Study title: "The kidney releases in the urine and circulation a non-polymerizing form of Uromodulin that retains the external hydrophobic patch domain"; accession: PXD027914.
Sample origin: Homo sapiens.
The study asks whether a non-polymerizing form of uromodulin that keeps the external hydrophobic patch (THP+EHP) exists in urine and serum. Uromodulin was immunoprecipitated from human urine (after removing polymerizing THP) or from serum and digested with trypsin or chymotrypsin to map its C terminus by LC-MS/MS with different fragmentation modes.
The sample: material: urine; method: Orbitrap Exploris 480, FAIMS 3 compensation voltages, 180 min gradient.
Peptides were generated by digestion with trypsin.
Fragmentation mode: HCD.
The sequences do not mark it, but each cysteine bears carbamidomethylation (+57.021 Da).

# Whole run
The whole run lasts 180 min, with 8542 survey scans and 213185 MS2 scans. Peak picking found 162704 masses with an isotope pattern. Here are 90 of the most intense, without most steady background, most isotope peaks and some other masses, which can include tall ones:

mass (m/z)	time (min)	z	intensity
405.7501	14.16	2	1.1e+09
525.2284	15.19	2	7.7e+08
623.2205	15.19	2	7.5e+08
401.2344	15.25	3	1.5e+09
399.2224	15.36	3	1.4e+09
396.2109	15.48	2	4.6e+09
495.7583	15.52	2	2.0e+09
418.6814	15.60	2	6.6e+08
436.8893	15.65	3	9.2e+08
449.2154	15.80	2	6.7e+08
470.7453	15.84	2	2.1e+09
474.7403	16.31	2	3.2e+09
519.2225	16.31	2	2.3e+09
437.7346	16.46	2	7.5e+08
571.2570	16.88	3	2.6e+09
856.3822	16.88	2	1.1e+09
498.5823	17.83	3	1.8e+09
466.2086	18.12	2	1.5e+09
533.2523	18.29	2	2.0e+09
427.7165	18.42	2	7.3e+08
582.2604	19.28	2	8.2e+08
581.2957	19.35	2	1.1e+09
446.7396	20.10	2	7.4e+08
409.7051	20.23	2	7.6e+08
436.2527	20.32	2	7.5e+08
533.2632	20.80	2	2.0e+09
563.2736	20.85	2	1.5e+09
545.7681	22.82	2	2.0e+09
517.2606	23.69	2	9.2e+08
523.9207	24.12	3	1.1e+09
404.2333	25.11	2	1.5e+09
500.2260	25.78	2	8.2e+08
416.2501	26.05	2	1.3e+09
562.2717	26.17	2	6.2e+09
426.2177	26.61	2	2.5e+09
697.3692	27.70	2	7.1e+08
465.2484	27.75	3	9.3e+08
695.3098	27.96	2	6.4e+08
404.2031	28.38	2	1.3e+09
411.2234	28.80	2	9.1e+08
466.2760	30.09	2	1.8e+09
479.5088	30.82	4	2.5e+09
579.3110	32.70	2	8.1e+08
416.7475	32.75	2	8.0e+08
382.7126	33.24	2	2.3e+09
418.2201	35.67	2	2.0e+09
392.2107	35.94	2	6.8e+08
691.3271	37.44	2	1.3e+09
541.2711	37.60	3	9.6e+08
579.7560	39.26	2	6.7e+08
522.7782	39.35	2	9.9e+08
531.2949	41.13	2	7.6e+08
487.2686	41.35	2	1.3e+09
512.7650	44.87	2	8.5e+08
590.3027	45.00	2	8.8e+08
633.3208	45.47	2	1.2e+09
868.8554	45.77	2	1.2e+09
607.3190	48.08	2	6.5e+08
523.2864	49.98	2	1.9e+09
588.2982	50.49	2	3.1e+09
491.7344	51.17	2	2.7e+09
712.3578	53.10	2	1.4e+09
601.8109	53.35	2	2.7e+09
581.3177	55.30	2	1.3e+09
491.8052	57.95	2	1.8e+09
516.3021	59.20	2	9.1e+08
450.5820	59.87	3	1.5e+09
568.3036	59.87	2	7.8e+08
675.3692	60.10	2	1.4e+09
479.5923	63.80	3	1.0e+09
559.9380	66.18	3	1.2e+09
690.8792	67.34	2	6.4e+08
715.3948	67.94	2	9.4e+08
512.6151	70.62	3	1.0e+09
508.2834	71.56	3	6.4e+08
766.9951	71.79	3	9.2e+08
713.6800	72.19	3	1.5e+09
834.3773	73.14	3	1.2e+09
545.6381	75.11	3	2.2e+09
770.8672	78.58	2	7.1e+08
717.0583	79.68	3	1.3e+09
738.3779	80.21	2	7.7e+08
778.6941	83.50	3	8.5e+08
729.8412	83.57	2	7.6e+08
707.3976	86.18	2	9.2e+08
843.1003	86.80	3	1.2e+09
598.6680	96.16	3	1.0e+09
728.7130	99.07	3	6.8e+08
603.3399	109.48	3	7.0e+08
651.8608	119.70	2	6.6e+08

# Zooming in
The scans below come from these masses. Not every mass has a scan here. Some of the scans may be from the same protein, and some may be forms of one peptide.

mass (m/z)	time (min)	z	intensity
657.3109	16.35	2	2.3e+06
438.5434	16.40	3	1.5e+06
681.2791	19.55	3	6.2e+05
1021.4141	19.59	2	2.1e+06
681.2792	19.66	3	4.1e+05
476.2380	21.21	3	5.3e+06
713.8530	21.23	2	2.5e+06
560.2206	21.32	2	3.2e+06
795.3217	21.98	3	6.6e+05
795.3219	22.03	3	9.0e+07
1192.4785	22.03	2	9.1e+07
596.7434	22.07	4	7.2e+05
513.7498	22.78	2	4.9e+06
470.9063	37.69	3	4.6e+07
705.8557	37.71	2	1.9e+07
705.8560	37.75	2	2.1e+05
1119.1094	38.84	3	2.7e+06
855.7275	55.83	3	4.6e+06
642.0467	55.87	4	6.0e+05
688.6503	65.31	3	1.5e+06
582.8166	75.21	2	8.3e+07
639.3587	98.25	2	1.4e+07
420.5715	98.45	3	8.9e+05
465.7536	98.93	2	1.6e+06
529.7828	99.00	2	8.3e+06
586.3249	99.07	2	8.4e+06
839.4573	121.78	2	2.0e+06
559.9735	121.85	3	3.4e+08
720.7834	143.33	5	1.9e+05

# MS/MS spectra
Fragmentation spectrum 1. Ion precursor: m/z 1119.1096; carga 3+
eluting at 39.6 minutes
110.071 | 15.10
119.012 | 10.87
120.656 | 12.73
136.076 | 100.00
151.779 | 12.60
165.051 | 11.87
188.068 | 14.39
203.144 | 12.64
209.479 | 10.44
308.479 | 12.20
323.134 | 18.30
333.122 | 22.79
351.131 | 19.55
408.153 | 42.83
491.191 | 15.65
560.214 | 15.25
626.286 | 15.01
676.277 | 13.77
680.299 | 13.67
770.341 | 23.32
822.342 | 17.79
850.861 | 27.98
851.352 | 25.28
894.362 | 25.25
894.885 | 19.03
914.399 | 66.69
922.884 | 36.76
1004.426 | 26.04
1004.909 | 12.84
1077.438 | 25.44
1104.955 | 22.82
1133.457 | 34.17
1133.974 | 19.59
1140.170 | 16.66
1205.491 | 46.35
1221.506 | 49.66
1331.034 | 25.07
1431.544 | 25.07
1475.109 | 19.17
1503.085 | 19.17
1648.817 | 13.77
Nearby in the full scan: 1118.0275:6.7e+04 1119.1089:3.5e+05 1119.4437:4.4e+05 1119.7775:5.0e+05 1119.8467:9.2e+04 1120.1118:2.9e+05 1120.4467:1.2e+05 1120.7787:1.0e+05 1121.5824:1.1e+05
Possible sequences: {"(carb)-GSYGSGGSSYGSGGGSYGSGGGGGGHGSYGSGSSSGGYR": "40%"}
Protein: Keratin, type II cytoskeletal 1 (KRT1, P04264) (or a close relative), a common contaminant, if the peptide is right
Identified fragments:
mz,ion
626.29,y6
770.34,y8
914.40,y10
1221.51,y13
822.34,y19++
850.86,y20++
894.36,y21++
922.88,y22++
1004.43,y23++
1104.96,y26++
1133.46,y27++
1205.49,y29++
1503.09,y36++
188.07,b2
351.13,b3
408.15,b4
333.12,b3-H2O
323.13,a3
110.07,immonium H
136.08,immonium Y

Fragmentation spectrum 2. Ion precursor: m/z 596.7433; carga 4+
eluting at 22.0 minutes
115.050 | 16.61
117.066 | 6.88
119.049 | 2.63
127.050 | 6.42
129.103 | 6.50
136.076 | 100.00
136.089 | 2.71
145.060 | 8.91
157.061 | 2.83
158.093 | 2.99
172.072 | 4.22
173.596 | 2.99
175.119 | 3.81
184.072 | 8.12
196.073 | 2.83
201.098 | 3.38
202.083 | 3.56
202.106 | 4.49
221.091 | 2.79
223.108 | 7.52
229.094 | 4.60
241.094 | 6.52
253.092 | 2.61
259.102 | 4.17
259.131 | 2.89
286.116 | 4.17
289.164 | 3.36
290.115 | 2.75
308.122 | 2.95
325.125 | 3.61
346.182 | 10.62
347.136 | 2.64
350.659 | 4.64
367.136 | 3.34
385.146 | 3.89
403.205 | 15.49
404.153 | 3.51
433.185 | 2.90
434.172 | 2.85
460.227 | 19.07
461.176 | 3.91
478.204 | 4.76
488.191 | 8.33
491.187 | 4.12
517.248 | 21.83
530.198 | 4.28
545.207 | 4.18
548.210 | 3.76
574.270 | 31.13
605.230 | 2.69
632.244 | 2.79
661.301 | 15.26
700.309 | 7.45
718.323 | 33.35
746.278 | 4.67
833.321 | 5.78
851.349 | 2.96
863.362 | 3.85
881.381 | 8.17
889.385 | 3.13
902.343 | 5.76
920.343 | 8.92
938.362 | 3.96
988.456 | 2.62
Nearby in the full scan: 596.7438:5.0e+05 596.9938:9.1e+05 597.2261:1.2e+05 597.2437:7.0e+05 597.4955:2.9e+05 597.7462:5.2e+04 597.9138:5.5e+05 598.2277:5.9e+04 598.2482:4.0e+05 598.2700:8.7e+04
Possible sequences: {"GGGGGGYGSGGSSYGSGGGSYGSGGGGGGGR": "99%"}
Protein: Keratin, type II cytoskeletal 1 (KRT1, P04264) (or a close relative), a common contaminant
Identified fragments:
mz,ion
175.12,y1
289.16,y3
346.18,y4
173.60,y4++
403.21,y5
202.11,y5++
460.23,y6
517.25,y7
259.13,y7++
574.27,y8
661.30,y9
718.32,y10
881.38,y11
115.05,b2
172.07,b3
229.09,b4
286.12,b5
938.36,b13
158.09,y1-NH3
700.31,y10-H2O
350.66,y10-H2O++
325.13,b6-H2O
488.19,b7-H2O
545.21,b8-H2O
632.24,b9-H2O
746.28,b11-H2O
833.32,b12-H2O
920.34,b13-H2O
201.10,a4
117.07,internal GS-CO
127.05,internal GS-H2O
145.06,internal GS
184.07,internal GSG-H2O
202.08,internal GSG
221.09,internal GY
259.10,internal GSGG
290.12,internal YGS-H2O
308.12,internal YGS
136.08,immonium Y

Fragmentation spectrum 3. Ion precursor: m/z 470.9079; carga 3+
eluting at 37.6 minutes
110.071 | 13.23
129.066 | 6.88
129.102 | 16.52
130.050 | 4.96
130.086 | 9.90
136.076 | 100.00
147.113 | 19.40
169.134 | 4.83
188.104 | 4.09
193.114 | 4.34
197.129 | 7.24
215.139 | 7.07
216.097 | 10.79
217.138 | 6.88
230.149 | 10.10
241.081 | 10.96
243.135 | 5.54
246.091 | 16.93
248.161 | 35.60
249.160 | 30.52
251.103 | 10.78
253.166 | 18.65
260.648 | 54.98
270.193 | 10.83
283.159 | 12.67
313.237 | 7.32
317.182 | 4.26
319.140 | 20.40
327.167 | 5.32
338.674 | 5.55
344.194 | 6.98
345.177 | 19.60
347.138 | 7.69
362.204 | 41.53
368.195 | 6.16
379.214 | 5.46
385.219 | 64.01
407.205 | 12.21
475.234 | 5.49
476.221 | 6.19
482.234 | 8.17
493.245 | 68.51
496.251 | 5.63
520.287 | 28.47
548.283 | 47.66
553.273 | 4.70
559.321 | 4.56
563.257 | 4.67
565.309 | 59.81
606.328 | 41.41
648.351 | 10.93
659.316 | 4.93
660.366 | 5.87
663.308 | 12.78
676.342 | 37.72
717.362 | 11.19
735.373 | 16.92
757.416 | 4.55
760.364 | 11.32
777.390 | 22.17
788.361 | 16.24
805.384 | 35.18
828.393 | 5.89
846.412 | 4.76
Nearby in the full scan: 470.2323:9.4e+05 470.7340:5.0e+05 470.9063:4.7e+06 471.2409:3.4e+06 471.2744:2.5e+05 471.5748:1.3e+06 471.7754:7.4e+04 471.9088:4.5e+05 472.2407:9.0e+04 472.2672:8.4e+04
Possible sequences: {"LRDYQELMNTK": "99%"}
Protein: Keratin, type II cytoskeletal 1 (KRT1, P04264) (or a close relative), a common contaminant
Identified fragments:
mz,ion
147.11,y1
248.16,y2
362.20,y3
493.25,y4
606.33,y5
735.37,y6
270.19,b2
385.22,b3
193.11,b3++
548.28,b4
676.34,b5
338.67,b5++
805.38,b6
129.10,y1-H2O
130.09,y1-NH3
230.15,y2-H2O
344.19,y3-H2O
345.18,y3-NH3
475.23,y4-H2O
476.22,y4-NH3
717.36,y6-H2O
253.17,b2-NH3
659.32,b5-NH3
788.36,b6-NH3
520.29,a4
648.35,a5
777.39,a6
188.10,internal NT-CO
215.14,internal EL-CO
216.10,internal NT
243.14,internal EL
246.09,internal MN
347.14,internal MNT
563.26,internal RDYQ
136.08,immonium Y

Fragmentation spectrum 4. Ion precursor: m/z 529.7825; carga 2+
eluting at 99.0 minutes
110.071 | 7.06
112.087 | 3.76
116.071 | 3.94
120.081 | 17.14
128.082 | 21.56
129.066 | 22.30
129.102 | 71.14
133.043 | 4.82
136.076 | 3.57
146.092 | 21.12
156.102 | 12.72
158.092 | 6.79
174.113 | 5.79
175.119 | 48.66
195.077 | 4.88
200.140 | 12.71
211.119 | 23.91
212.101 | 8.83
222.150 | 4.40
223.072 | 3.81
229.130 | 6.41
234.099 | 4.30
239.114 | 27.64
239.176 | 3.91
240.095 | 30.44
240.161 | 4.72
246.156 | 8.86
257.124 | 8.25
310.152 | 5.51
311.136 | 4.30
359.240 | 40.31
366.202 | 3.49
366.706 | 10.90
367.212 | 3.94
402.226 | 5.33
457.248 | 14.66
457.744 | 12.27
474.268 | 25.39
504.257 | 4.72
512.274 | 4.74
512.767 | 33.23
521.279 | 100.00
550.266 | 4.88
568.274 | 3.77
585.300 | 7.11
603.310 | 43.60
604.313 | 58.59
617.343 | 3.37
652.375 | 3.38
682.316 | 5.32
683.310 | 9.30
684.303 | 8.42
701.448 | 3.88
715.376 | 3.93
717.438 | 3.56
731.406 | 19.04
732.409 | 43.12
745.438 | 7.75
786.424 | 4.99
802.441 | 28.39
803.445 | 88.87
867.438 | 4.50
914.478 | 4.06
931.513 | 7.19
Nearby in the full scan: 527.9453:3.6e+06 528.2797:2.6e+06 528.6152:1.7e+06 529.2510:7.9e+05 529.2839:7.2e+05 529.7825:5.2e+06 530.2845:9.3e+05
Possible sequences: {"QQAKEDLAR": "99%"}
Protein: Keratin, type II cytoskeletal 1 (KRT1, P04264) (or a close relative), a common contaminant
Identified fragments:
mz,ion
175.12,y1
246.16,y2
359.24,y3
474.27,y4
603.31,y5
731.41,y6
366.20,y6++
802.44,y7
257.12,b2
585.30,b5
158.09,y1-NH3
239.11,b2-H2O
240.10,b2-NH3
310.15,b3-H2O
311.14,b3-NH3
568.27,b5-NH3
682.32,b6-H2O
229.13,a2
200.14,internal AK
112.09,immonium R-NH3

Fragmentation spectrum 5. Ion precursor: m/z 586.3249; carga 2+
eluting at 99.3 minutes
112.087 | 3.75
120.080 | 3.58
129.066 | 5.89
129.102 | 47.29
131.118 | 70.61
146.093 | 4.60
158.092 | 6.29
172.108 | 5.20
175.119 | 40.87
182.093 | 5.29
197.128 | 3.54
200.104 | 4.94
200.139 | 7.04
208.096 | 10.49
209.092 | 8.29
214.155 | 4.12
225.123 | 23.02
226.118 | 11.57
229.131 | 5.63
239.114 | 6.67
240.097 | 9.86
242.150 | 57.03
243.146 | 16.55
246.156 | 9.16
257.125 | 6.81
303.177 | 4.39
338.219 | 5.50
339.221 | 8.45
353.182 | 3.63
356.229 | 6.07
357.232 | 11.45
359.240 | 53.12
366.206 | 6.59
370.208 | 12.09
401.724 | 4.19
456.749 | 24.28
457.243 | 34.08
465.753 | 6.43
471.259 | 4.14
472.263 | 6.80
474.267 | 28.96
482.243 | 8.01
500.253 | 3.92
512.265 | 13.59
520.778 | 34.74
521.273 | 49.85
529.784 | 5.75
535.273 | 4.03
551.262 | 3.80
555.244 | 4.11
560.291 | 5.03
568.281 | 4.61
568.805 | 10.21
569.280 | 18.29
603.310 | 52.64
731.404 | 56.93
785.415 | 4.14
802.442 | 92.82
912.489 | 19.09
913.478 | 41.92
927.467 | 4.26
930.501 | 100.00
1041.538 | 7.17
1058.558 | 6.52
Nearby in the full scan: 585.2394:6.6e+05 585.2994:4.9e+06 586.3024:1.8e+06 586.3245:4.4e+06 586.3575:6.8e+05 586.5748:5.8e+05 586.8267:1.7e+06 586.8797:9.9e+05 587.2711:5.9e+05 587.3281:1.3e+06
Compared with scan 4, the neutral mass is about 113.08 Da heavier. The peaks in common include scan 4's y1, y2, y3, y4, y5, y6, y6++ and y7. Shifted by that mass: scan 4's b2 to 370.21 (b3 here).
Possible sequences: {"LQQAKEDLAR": "99%"}
Protein: Keratin, type II cytoskeletal 1 (KRT1, P04264) (or a close relative), a common contaminant
Identified fragments:
mz,ion
175.12,y1
246.16,y2
359.24,y3
474.27,y4
603.31,y5
731.40,y6
366.21,y6++
802.44,y7
401.72,y7++
930.50,y8
465.75,y8++
1058.56,y9
529.78,y9++
242.15,b2
370.21,b3
158.09,y1-NH3
229.13,y2-NH3
457.24,y4-NH3
785.42,y7-NH3
912.49,y8-H2O
913.48,y8-NH3
456.75,y8-H2O++
1041.54,y9-NH3
520.78,y9-H2O++
521.27,y9-NH3++
225.12,b2-NH3
353.18,b3-NH3
214.16,a2
172.11,internal QA-CO
200.10,internal QA
200.14,internal AK
257.13,internal QQ
112.09,immonium R-NH3

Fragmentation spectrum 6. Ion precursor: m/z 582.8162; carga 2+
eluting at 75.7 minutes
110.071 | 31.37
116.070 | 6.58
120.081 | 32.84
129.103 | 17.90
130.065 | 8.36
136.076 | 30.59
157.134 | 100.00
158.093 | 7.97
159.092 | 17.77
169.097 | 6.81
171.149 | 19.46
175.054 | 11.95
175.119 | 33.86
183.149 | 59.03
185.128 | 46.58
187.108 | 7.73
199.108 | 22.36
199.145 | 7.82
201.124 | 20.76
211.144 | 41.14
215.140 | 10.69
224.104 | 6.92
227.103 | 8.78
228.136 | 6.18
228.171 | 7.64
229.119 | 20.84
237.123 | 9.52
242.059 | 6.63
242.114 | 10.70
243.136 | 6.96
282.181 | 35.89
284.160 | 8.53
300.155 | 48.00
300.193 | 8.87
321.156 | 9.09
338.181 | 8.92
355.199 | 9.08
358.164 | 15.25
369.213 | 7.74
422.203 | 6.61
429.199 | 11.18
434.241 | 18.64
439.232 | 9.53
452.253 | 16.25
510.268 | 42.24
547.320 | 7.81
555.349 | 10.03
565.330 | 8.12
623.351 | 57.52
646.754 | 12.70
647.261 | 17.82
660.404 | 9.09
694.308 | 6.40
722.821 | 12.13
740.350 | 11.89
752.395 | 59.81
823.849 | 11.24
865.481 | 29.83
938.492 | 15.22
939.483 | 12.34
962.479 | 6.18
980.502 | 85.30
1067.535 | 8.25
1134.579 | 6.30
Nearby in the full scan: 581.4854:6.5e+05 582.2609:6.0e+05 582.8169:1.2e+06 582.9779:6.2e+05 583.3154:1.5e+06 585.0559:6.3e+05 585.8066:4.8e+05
Possible sequences: {"ALDIEIATYR": "50%", "ALDLEIATYR": "50%"}
I/L variants: identical fragment masses.
Protein: Keratin, type II cytoskeletal 1 (KRT1, P04264) (or a close relative), a common contaminant
Identified fragments for the leading candidate:
mz,ion
175.12,y1
338.18,y2
439.23,y3
510.27,y4
623.35,y5
752.40,y6
865.48,y7
980.50,y8
185.13,b2
300.16,b3
158.09,y1-NH3
321.16,y2-NH3
422.20,y3-NH3
157.13,a2
201.12,internal LD-CO
215.14,internal IE-CO
229.12,internal LD
243.14,internal IE
358.16,internal DIE
136.08,immonium Y

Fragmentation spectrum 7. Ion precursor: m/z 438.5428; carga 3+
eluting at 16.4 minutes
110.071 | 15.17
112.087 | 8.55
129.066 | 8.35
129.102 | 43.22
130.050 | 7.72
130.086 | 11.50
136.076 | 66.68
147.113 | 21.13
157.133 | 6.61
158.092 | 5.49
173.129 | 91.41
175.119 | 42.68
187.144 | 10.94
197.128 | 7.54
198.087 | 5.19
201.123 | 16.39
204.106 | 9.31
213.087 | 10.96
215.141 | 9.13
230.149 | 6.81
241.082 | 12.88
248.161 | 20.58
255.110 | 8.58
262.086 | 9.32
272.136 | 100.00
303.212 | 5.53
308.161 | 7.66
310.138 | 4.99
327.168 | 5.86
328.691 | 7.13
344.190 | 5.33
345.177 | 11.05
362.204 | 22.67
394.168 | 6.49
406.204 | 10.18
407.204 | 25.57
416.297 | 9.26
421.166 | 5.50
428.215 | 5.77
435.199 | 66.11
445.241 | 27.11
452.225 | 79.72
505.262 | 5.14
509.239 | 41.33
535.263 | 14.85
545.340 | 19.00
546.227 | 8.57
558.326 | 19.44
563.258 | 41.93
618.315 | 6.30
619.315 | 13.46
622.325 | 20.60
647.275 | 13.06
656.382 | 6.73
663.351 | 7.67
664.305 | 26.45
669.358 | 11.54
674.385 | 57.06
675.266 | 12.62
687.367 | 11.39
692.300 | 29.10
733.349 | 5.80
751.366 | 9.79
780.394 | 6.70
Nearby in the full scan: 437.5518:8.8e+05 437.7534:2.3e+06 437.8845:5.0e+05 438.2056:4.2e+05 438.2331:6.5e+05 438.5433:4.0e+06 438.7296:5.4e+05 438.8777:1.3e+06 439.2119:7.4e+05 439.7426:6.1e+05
Relative to scan 3, the neutral mass is about 97.10 Da lighter. Shared peaks include scan 3's y1, y2 and y3. Moved by the same mass: that scan's y5 to 509.24 (y4 here).
Possible sequences: {"RDYQELM(ox)NTK": "99%"}
Protein: Keratin, type II cytoskeletal 1 (KRT1, P04264) (or a close relative), a common contaminant
Identified fragments:
mz,ion
147.11,y1
248.16,y2
362.20,y3
509.24,y4
622.33,y5
751.37,y6
272.14,b2
435.20,b3
563.26,b4
692.30,b5
129.10,y1-H2O
130.09,y1-NH3
230.15,y2-H2O
344.19,y3-H2O
345.18,y3-NH3
445.24,y4-CH4SO
558.33,y5-CH4SO
687.37,y6-CH4SO
733.35,y6-H2O
255.11,b2-NH3
546.23,b4-NH3
407.20,a3
535.26,a4
664.31,a5
262.09,internal M(ox)N
112.09,immonium R-NH3
136.08,immonium Y

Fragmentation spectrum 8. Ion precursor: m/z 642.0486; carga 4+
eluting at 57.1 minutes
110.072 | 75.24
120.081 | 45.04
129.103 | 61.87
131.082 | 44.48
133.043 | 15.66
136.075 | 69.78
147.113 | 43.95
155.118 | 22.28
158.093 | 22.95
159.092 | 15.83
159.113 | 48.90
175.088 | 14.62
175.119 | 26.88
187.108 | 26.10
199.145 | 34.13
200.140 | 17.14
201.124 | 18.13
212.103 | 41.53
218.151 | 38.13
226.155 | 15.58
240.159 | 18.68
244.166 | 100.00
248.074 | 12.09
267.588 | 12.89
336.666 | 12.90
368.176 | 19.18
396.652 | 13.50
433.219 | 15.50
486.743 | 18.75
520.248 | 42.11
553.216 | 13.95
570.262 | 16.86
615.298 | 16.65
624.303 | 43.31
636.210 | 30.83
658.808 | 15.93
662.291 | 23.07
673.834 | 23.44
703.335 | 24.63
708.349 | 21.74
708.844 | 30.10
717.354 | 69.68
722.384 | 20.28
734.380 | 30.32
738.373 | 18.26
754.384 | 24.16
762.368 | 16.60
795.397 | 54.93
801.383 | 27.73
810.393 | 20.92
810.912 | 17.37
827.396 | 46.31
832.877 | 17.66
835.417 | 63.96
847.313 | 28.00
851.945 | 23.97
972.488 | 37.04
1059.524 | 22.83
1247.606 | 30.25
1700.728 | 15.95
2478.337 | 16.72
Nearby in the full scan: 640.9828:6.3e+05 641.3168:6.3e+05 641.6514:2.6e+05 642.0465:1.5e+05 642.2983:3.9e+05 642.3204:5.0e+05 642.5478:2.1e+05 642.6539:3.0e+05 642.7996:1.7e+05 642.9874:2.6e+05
Possible sequences: {"MSGECAPNVSVSVSTSHTTISGGGSR": "99%"}
Protein: Keratin, type II cytoskeletal 1 (KRT1, P04264) (or a close relative), a common contaminant
Identified fragments:
mz,ion
175.12,y1
433.22,y5
520.25,y6
734.38,y8
835.42,y9
972.49,y10
486.74,y10++
1059.52,y11
1247.61,y13
624.30,y13++
673.83,y14++
717.35,y15++
810.39,y17++
636.21,b6
847.31,b8
158.09,y1-NH3
615.30,y13-H2O++
708.35,y15-H2O++
708.84,y15-NH3++
801.38,y17-H2O++
110.07,immonium H
133.04,immonium C(cam)

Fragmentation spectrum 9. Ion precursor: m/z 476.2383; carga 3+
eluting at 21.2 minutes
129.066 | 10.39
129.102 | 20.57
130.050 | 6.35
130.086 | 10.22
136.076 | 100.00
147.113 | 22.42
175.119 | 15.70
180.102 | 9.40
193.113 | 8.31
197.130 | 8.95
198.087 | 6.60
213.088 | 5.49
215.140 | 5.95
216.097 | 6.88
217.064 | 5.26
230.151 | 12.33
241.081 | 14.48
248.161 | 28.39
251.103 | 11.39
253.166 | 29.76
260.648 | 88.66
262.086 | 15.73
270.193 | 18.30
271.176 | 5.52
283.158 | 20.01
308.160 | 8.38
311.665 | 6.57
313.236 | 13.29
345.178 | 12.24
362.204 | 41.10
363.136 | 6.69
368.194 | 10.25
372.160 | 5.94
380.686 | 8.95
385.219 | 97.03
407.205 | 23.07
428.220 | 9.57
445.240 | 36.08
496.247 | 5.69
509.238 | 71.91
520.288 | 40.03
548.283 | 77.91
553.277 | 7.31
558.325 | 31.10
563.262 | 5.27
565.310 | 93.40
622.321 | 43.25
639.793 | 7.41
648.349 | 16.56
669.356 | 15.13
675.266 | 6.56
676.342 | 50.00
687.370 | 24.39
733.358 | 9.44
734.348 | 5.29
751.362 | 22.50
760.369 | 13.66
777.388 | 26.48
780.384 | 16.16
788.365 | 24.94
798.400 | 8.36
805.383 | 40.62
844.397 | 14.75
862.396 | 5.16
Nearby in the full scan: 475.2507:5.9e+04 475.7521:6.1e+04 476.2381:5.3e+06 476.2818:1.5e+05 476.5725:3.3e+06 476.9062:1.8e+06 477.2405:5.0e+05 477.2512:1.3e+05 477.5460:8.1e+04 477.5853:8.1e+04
Relative to scan 3, the neutral mass is about 15.99 Da heavier. The peaks in common include that scan's b3, b3++, b4, b5, b6, y1, y2 and y3. Moved by the same mass: that scan's y4 to 509.24, y5 to 622.32, y6 to 751.36.
Possible sequences: {"LRDYQELM(ox)NTK": "99%"}
Protein: Keratin, type II cytoskeletal 1 (KRT1, P04264) (or a close relative), a common contaminant
Identified fragments:
mz,ion
147.11,y1
248.16,y2
362.20,y3
509.24,y4
622.32,y5
311.67,y5++
751.36,y6
270.19,b2
385.22,b3
193.11,b3++
548.28,b4
676.34,b5
805.38,b6
129.10,y1-H2O
130.09,y1-NH3
230.15,y2-H2O
345.18,y3-NH3
445.24,y4-CH4SO
558.33,y5-CH4SO
687.37,y6-CH4SO
733.36,y6-H2O
862.40,y7-NH3
253.17,b2-NH3
368.19,b3-NH3
788.37,b6-NH3
520.29,a4
648.35,a5
777.39,a6
198.09,internal NT-H2O
216.10,internal NT
262.09,internal M(ox)N
363.14,internal M(ox)NT
136.08,immonium Y

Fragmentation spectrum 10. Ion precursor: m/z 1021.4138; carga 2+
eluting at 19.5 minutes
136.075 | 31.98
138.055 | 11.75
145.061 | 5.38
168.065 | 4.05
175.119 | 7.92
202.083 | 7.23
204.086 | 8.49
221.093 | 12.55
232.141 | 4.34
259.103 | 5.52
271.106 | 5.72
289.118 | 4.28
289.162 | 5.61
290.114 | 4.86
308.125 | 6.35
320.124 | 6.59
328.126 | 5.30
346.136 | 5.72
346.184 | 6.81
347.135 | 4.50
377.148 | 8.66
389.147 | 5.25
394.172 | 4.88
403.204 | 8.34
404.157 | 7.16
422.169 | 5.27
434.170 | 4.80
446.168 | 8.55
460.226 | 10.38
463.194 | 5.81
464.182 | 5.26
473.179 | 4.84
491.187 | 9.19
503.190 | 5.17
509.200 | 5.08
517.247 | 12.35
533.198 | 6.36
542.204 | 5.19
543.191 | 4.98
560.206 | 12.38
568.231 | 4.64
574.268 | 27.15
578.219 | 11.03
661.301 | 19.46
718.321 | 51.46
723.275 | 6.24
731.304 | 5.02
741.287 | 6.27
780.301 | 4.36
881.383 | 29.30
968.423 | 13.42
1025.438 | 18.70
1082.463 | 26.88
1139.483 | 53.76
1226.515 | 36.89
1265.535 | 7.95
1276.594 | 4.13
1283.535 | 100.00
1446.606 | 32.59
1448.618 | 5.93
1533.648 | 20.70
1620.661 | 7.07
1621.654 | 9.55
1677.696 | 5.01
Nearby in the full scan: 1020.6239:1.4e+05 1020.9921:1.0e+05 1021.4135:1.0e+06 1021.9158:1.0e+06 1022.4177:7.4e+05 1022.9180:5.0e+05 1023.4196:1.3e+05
Against scan 2, this peptide measures about 342.13 Da lighter. Shared peaks include that scan's y4, y5, y6, y7, y8, y9, y10 and y11.
Possible sequences: {"YGSGGSSYGSGGGSYGSGGGGGGGR": "99%"}
Protein: Keratin, type II cytoskeletal 1 (KRT1, P04264) (or a close relative), a common contaminant
Identified fragments:
mz,ion
175.12,y1
232.14,y2
289.16,y3
346.18,y4
403.20,y5
460.23,y6
517.25,y7
574.27,y8
661.30,y9
718.32,y10
881.38,y11
968.42,y12
1025.44,y13
1082.46,y14
1139.48,y15
1226.52,y16
1283.54,y17
1446.61,y18
1533.65,y19
1620.66,y20
1677.70,y21
221.09,b2
308.13,b3
422.17,b5
509.20,b6
1265.54,y17-H2O
290.11,b3-H2O
347.14,b4-H2O
404.16,b5-H2O
491.19,b6-H2O
578.22,b7-H2O
741.29,b8-H2O
394.17,a5
145.06,internal GS
202.08,internal GSG
259.10,internal GSGG
136.08,immonium Y
1621.65,y20 iso1

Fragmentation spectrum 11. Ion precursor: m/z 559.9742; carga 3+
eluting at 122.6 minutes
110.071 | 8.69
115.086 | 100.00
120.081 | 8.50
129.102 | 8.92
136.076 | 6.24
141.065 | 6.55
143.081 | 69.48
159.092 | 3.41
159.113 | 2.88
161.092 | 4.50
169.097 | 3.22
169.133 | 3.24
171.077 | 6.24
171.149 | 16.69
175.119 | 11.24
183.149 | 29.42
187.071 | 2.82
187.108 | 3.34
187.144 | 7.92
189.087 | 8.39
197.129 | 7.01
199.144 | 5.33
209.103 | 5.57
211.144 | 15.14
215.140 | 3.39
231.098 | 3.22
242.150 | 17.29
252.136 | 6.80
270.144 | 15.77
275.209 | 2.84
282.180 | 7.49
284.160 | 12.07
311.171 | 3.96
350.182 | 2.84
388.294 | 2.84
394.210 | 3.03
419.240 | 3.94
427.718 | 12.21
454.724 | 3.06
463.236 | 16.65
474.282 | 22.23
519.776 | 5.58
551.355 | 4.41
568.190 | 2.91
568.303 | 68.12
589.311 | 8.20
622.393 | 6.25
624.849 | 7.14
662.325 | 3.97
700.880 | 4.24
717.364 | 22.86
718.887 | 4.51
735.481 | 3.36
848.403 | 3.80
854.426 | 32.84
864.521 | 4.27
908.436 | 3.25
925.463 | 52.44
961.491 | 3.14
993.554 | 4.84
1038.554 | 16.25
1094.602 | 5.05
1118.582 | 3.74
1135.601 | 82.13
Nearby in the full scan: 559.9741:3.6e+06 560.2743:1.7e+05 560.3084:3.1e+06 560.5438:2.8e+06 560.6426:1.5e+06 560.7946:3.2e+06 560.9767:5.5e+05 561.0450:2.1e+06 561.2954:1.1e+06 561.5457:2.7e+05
Possible sequences: {"QIESLNEELAYLKK": "90%"}
Identified fragments:
mz,ion
275.21,y2
388.29,y3
551.36,y4
622.39,y5
735.48,y6
864.52,y7
993.55,y8
718.89,y12++
242.15,b2
129.10,y1-H2O
136.08,immonium Y

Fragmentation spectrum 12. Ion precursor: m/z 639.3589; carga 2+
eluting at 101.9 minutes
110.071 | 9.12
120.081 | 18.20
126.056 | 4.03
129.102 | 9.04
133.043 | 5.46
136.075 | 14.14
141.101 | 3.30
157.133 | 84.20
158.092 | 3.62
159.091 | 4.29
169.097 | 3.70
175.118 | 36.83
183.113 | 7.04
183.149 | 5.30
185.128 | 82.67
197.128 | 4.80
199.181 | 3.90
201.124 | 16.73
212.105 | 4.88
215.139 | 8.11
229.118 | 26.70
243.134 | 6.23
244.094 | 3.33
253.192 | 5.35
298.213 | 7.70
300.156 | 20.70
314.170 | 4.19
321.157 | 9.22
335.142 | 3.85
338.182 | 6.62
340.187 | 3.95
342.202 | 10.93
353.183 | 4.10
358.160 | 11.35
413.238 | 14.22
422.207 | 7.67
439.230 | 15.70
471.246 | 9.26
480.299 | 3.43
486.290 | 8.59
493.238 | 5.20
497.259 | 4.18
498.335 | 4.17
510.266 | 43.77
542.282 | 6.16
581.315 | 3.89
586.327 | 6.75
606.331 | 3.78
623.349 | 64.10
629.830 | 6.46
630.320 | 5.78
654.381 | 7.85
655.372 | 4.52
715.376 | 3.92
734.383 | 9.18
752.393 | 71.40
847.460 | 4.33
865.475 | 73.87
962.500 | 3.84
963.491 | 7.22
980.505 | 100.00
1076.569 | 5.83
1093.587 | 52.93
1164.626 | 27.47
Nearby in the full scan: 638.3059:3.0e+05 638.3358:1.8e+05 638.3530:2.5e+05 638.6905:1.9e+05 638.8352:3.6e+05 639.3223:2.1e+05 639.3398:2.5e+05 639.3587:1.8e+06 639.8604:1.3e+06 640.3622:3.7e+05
Possible sequences: {"LALDIEIATYR": "50%", "LALDLEIATYR": "50%"}
I/L variants: identical fragment masses.
Protein: Keratin, type II cytoskeletal 1 (KRT1, P04264) (or a close relative), a common contaminant
Identified fragments for the leading candidate:
mz,ion
175.12,y1
338.18,y2
439.23,y3
510.27,y4
623.35,y5
752.39,y6
865.48,y7
980.51,y8
1093.59,y9
1164.63,y10
185.13,b2
298.21,b3
413.24,b4
655.37,b6
158.09,y1-NH3
321.16,y2-NH3
422.21,y3-NH3
493.24,y4-NH3
734.38,y6-H2O
847.46,y7-H2O
962.50,y8-H2O
1076.57,y9-NH3
157.13,a2
201.12,internal LD-CO
215.14,internal IE-CO
229.12,internal LD
243.13,internal IE
300.16,internal ALD
314.17,internal EIA
342.20,internal LDI
358.16,internal DIE
471.25,internal LDIE
136.08,immonium Y

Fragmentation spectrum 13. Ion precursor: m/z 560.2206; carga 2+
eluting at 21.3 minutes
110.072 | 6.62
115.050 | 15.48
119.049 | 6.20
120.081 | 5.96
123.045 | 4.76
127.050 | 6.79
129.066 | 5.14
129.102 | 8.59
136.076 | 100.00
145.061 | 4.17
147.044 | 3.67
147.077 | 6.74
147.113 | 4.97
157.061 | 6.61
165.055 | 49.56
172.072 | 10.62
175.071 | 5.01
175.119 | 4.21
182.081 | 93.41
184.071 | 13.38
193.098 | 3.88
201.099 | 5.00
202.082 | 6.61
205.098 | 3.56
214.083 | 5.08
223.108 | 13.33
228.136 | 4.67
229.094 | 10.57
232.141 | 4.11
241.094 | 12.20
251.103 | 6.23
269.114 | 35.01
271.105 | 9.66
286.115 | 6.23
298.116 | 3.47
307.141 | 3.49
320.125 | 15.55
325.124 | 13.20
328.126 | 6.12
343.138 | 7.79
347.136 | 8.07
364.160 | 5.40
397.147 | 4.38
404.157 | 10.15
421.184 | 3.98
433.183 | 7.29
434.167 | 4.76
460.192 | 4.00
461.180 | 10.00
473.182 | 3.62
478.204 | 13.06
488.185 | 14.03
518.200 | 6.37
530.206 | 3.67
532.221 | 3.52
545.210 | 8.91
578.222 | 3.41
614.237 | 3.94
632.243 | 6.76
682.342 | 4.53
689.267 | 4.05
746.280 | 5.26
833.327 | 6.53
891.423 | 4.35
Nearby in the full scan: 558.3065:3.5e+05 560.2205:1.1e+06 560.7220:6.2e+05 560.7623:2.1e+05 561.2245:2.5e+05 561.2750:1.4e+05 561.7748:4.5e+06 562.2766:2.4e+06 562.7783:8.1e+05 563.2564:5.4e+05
Relative to scan 2, the neutral mass is about 1264.52 Da lighter. Shared peaks include scan 2's b2, b3, b4 and b5.
Possible sequences: {"GGGGGGYGSGGSSY": "99%"}
Protein: Keratin, type II cytoskeletal 1 (KRT1, P04264) (or a close relative), a common contaminant
Identified fragments:
mz,ion
182.08,y1
269.11,y2
614.24,y7
115.05,b2
172.07,b3
229.09,b4
286.12,b5
343.14,b6
251.10,y2-H2O
325.12,b6-H2O
488.19,b7-H2O
545.21,b8-H2O
632.24,b9-H2O
689.27,b10-H2O
746.28,b11-H2O
201.10,a4
127.05,internal GS-H2O
145.06,internal GS
147.08,internal SS-CO
157.06,internal SS-H2O
175.07,internal SS
184.07,internal GSG-H2O
202.08,internal GSG
136.08,immonium Y

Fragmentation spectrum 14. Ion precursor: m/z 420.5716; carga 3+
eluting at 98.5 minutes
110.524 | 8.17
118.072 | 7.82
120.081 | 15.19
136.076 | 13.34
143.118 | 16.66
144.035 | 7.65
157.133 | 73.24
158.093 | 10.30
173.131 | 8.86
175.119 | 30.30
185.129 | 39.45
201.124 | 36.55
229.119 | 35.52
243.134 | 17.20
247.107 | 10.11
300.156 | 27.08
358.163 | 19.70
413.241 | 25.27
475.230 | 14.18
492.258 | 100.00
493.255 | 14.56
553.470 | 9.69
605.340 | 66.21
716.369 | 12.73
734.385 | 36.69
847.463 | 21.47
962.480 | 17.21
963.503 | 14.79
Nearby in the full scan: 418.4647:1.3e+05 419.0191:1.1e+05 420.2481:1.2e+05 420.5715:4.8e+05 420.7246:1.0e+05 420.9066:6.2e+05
Possible sequences: {"LALDIEIAT(-h2o)YR": "45%", "LALDLEIAT(-h2o)YR": "45%"}
I/L variants: identical fragment masses.
Protein: Keratin, type II cytoskeletal 1 (KRT1, P04264) (or a close relative), a common contaminant
Identified fragments for the leading candidate:
mz,ion
175.12,y1
492.26,y4
605.34,y5
734.39,y6
847.46,y7
185.13,b2
413.24,b4
158.09,y1-NH3
475.23,y4-NH3
716.37,y6-H2O
157.13,a2
201.12,internal LD-CO
229.12,internal LD
243.13,internal IE
247.11,internal T(-h2o)Y
300.16,internal ALD
358.16,internal DIE
136.08,immonium Y

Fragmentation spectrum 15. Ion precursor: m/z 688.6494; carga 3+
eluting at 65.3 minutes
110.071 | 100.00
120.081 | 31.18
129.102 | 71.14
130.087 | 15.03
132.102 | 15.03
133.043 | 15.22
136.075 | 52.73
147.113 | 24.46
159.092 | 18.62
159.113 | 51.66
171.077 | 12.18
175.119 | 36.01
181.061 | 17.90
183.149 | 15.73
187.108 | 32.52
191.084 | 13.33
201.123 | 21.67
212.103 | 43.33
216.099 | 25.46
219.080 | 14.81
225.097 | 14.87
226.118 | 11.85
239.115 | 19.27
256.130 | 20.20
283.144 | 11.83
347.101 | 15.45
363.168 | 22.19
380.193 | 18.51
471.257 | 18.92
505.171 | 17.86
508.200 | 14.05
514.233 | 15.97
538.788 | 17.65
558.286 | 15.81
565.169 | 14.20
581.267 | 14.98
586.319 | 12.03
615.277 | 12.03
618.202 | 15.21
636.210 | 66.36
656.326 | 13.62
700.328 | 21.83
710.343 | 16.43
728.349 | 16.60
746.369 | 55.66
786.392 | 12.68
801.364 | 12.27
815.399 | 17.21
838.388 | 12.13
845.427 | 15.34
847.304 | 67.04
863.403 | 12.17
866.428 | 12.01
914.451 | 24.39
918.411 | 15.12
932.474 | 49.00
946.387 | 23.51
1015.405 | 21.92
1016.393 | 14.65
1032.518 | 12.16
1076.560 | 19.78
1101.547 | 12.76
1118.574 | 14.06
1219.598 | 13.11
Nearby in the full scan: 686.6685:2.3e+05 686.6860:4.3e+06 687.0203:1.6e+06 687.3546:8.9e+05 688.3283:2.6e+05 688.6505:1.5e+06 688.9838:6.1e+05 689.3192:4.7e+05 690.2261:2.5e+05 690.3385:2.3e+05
Against scan 8, this peptide measures about 501.24 Da lighter. Recurring here: that scan's b6 and b8. Shifted by that mass: that scan's y10 to 471.26 (y4 here), y11 to 558.29 (y5 here), y13 to 746.37 (y7 here).
Possible sequences: {"MSGECAPNVSVSVSTSHTTI": "99%"}
Protein: Keratin, type II cytoskeletal 1 (KRT1, P04264) (or a close relative), a common contaminant
Identified fragments:
mz,ion
132.10,y1
471.26,y4
558.29,y5
746.37,y7
845.43,y8
932.47,y9
1118.57,y11
219.08,b2
565.17,b5
636.21,b6
847.30,b8
946.39,b9
728.35,y7-H2O
914.45,y9-H2O
618.20,b6-H2O
1015.41,b10-H2O
1016.39,b10-NH3
191.08,a2
347.10,internal GEC
110.07,immonium H
133.04,immonium C(cam)

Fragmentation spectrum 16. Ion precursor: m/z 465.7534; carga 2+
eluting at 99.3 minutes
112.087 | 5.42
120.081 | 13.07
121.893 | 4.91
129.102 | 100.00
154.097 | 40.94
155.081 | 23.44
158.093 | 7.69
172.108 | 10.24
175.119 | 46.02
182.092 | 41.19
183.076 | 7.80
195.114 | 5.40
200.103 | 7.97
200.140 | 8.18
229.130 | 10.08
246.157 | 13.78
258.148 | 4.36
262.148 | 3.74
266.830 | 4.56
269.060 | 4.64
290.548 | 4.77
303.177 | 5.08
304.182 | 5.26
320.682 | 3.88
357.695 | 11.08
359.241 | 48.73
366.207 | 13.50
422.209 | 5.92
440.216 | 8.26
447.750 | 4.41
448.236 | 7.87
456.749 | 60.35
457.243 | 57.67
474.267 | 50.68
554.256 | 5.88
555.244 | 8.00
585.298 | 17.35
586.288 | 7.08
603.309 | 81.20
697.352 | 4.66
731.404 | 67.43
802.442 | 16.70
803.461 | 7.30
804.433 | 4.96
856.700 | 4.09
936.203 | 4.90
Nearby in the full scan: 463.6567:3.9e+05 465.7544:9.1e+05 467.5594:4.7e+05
Against scan 4, this peptide measures about 128.06 Da lighter. Recurring here: scan 4's y1, y2, y3, y4, y5, y6, y6++ and y7. Moved by the same mass: that scan's b5 to 457.24 (b4 here).
Possible sequences: {"QAKEDLAR": "99%"}
Protein: Keratin, type II cytoskeletal 1 (KRT1, P04264) (or a close relative), a common contaminant
Identified fragments:
mz,ion
175.12,y1
246.16,y2
359.24,y3
474.27,y4
603.31,y5
731.40,y6
366.21,y6++
802.44,y7
200.10,b2
457.24,b4
158.09,y1-NH3
229.13,y2-NH3
585.30,y5-H2O
586.29,y5-NH3
357.70,y6-NH3++
182.09,b2-H2O
183.08,b2-NH3
440.22,b4-NH3
554.26,b5-H2O
555.24,b5-NH3
172.11,a2
456.75,parent-H2O++
200.14,internal AK
112.09,immonium R-NH3

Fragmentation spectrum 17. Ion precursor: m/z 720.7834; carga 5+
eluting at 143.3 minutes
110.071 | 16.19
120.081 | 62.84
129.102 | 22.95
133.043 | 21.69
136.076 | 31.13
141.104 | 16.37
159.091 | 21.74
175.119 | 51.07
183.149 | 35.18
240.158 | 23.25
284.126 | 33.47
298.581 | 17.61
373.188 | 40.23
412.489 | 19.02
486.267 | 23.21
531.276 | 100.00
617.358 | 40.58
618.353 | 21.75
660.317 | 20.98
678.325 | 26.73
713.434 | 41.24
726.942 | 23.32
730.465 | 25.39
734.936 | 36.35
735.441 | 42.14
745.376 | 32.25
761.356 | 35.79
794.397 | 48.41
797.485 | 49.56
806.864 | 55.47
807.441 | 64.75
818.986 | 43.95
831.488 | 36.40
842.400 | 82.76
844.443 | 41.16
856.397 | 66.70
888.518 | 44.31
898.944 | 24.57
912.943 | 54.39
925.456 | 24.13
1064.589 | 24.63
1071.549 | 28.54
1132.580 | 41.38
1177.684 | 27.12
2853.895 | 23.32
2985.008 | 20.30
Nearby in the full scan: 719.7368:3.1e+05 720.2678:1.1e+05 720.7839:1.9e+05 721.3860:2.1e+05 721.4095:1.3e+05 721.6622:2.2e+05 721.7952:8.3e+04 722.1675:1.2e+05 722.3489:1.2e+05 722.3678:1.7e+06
Possible sequences: {"LDREELCGPREPCVLPFQLLLEKPFQIFR": "90%"}
Protein: Protocadherin beta-7 (PCDHB7, Q9Y5E2)
Identified fragments:
mz,ion
175.12,y1
807.44,y6
1064.59,y8
1177.68,y9
888.52,y14++
678.33,b11++
806.86,b13++
856.40,b14++
912.94,b15++
831.49,y13-NH3++
373.19,internal CVL
120.08,immonium F
133.04,immonium C(cam)

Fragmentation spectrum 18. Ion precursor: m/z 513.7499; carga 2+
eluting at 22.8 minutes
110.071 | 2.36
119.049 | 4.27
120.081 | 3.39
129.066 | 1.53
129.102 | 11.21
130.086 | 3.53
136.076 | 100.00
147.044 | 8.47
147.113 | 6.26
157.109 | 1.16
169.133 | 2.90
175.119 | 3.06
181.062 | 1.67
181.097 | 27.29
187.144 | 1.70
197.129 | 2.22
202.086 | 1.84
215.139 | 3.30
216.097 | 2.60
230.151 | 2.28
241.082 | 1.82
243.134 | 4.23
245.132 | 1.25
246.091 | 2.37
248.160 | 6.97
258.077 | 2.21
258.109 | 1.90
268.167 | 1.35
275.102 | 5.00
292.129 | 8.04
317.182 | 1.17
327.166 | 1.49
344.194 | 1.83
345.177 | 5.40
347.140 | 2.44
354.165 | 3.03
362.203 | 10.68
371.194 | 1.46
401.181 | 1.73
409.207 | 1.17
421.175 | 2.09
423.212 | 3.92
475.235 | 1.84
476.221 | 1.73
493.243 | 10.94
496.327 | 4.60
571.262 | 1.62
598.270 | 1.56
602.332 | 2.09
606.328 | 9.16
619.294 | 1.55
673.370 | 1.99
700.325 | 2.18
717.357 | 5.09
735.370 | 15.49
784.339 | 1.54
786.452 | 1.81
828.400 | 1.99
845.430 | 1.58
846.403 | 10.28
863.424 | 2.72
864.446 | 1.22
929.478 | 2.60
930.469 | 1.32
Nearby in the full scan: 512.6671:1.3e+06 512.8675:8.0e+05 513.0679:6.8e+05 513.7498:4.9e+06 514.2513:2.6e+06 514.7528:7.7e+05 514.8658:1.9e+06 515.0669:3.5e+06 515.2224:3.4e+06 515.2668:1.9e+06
Compared with scan 3, the neutral mass is about 384.22 Da lighter. Shared peaks include scan 3's y1, y2, y3, y4, y5 and y6. Moved by the same mass: that scan's b5 to 292.13 (b2 here), b6 to 421.18 (b3 here).
Possible sequences: {"YQELMNTK": "99%"}
Protein: Keratin, type II cytoskeletal 1 (KRT1, P04264) (or a close relative), a common contaminant
Identified fragments:
mz,ion
147.11,y1
248.16,y2
362.20,y3
493.24,y4
606.33,y5
735.37,y6
863.42,y7
292.13,b2
421.18,b3
129.10,y1-H2O
130.09,y1-NH3
230.15,y2-H2O
344.19,y3-H2O
345.18,y3-NH3
475.24,y4-H2O
476.22,y4-NH3
717.36,y6-H2O
846.40,y7-NH3
423.21,y7-H2O++
275.10,b2-NH3
215.14,internal EL-CO
216.10,internal NT
243.13,internal EL
245.13,internal LM
246.09,internal MN
258.11,internal QE
347.14,internal MNT
371.19,internal QEL
136.08,immonium Y

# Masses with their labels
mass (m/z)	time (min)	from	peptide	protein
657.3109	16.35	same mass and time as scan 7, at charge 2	RDYQELM(ox)NTK	KRT1 (or a close relative), a contaminant
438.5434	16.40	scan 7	RDYQELM(ox)NTK	KRT1 (or a close relative), a contaminant
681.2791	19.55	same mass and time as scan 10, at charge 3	YGSGGSSYGSGGGSYGSGGGGGGGR	KRT1 (or a close relative), a contaminant
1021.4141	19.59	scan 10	YGSGGSSYGSGGGSYGSGGGGGGGR	KRT1 (or a close relative), a contaminant
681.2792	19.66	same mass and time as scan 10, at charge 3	YGSGGSSYGSGGGSYGSGGGGGGGR	KRT1 (or a close relative), a contaminant
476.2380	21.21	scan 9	LRDYQELM(ox)NTK	KRT1 (or a close relative), a contaminant
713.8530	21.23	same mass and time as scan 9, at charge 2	LRDYQELM(ox)NTK	KRT1 (or a close relative), a contaminant
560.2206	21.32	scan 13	GGGGGGYGSGGSSY	KRT1 (or a close relative), a contaminant
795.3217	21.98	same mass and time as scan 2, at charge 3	GGGGGGYGSGGSSYGSGGGSYGSGGGGGGGR	KRT1 (or a close relative), a contaminant
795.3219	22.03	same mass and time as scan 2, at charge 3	GGGGGGYGSGGSSYGSGGGSYGSGGGGGGGR	KRT1 (or a close relative), a contaminant
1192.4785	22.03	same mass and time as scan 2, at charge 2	GGGGGGYGSGGSSYGSGGGSYGSGGGGGGGR	KRT1 (or a close relative), a contaminant
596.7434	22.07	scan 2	GGGGGGYGSGGSSYGSGGGSYGSGGGGGGGR	KRT1 (or a close relative), a contaminant
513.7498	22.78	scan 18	YQELMNTK	KRT1 (or a close relative), a contaminant
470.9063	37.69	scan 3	LRDYQELMNTK	KRT1 (or a close relative), a contaminant
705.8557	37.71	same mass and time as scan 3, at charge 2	LRDYQELMNTK	KRT1 (or a close relative), a contaminant
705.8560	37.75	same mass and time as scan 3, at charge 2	LRDYQELMNTK	KRT1 (or a close relative), a contaminant
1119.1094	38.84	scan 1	(carb)-GSYGSGGSSYGSGGGSYGSGGGGGGHGSYGSGSSSGGYR (only a guess)	KRT1 (or a close relative), a contaminant, if the peptide is right
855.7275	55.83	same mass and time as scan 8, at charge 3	MSGECAPNVSVSVSTSHTTISGGGSR	KRT1 (or a close relative), a contaminant
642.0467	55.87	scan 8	MSGECAPNVSVSVSTSHTTISGGGSR	KRT1 (or a close relative), a contaminant
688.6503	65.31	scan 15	MSGECAPNVSVSVSTSHTTI	KRT1 (or a close relative), a contaminant
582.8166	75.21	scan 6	ALDIEIATYR (I or L uncertain)	KRT1 (or a close relative), a contaminant
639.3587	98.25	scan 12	LALDIEIATYR (I or L uncertain)	KRT1 (or a close relative), a contaminant
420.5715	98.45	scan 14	LALDIEIAT(-h2o)YR (I or L uncertain)	KRT1 (or a close relative), a contaminant
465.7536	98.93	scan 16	QAKEDLAR	KRT1 (or a close relative), a contaminant
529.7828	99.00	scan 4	QQAKEDLAR	KRT1 (or a close relative), a contaminant
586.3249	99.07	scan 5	LQQAKEDLAR	KRT1 (or a close relative), a contaminant
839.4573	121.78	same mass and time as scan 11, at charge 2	QIESLNEELAYLKK	-
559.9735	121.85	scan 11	QIESLNEELAYLKK	-
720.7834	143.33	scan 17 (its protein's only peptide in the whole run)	LDREELCGPREPCVLPFQLLLEKPFQIFR	PCDHB7 (rests on one peptide)

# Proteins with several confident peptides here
- Scans 2, 3, 4, 5, 6, 7, 8, 9, 10, 12, 13, 14, 15, 16 and 18: 13 peptides of Keratin, type II cytoskeletal 1 (KRT1, P04264), a common contaminant. These scans cover residues 451-460, 462-483 and 493-549 of its 644 residues. 6 of the peptides could also come from a close relative. Scan 1 may belong here too.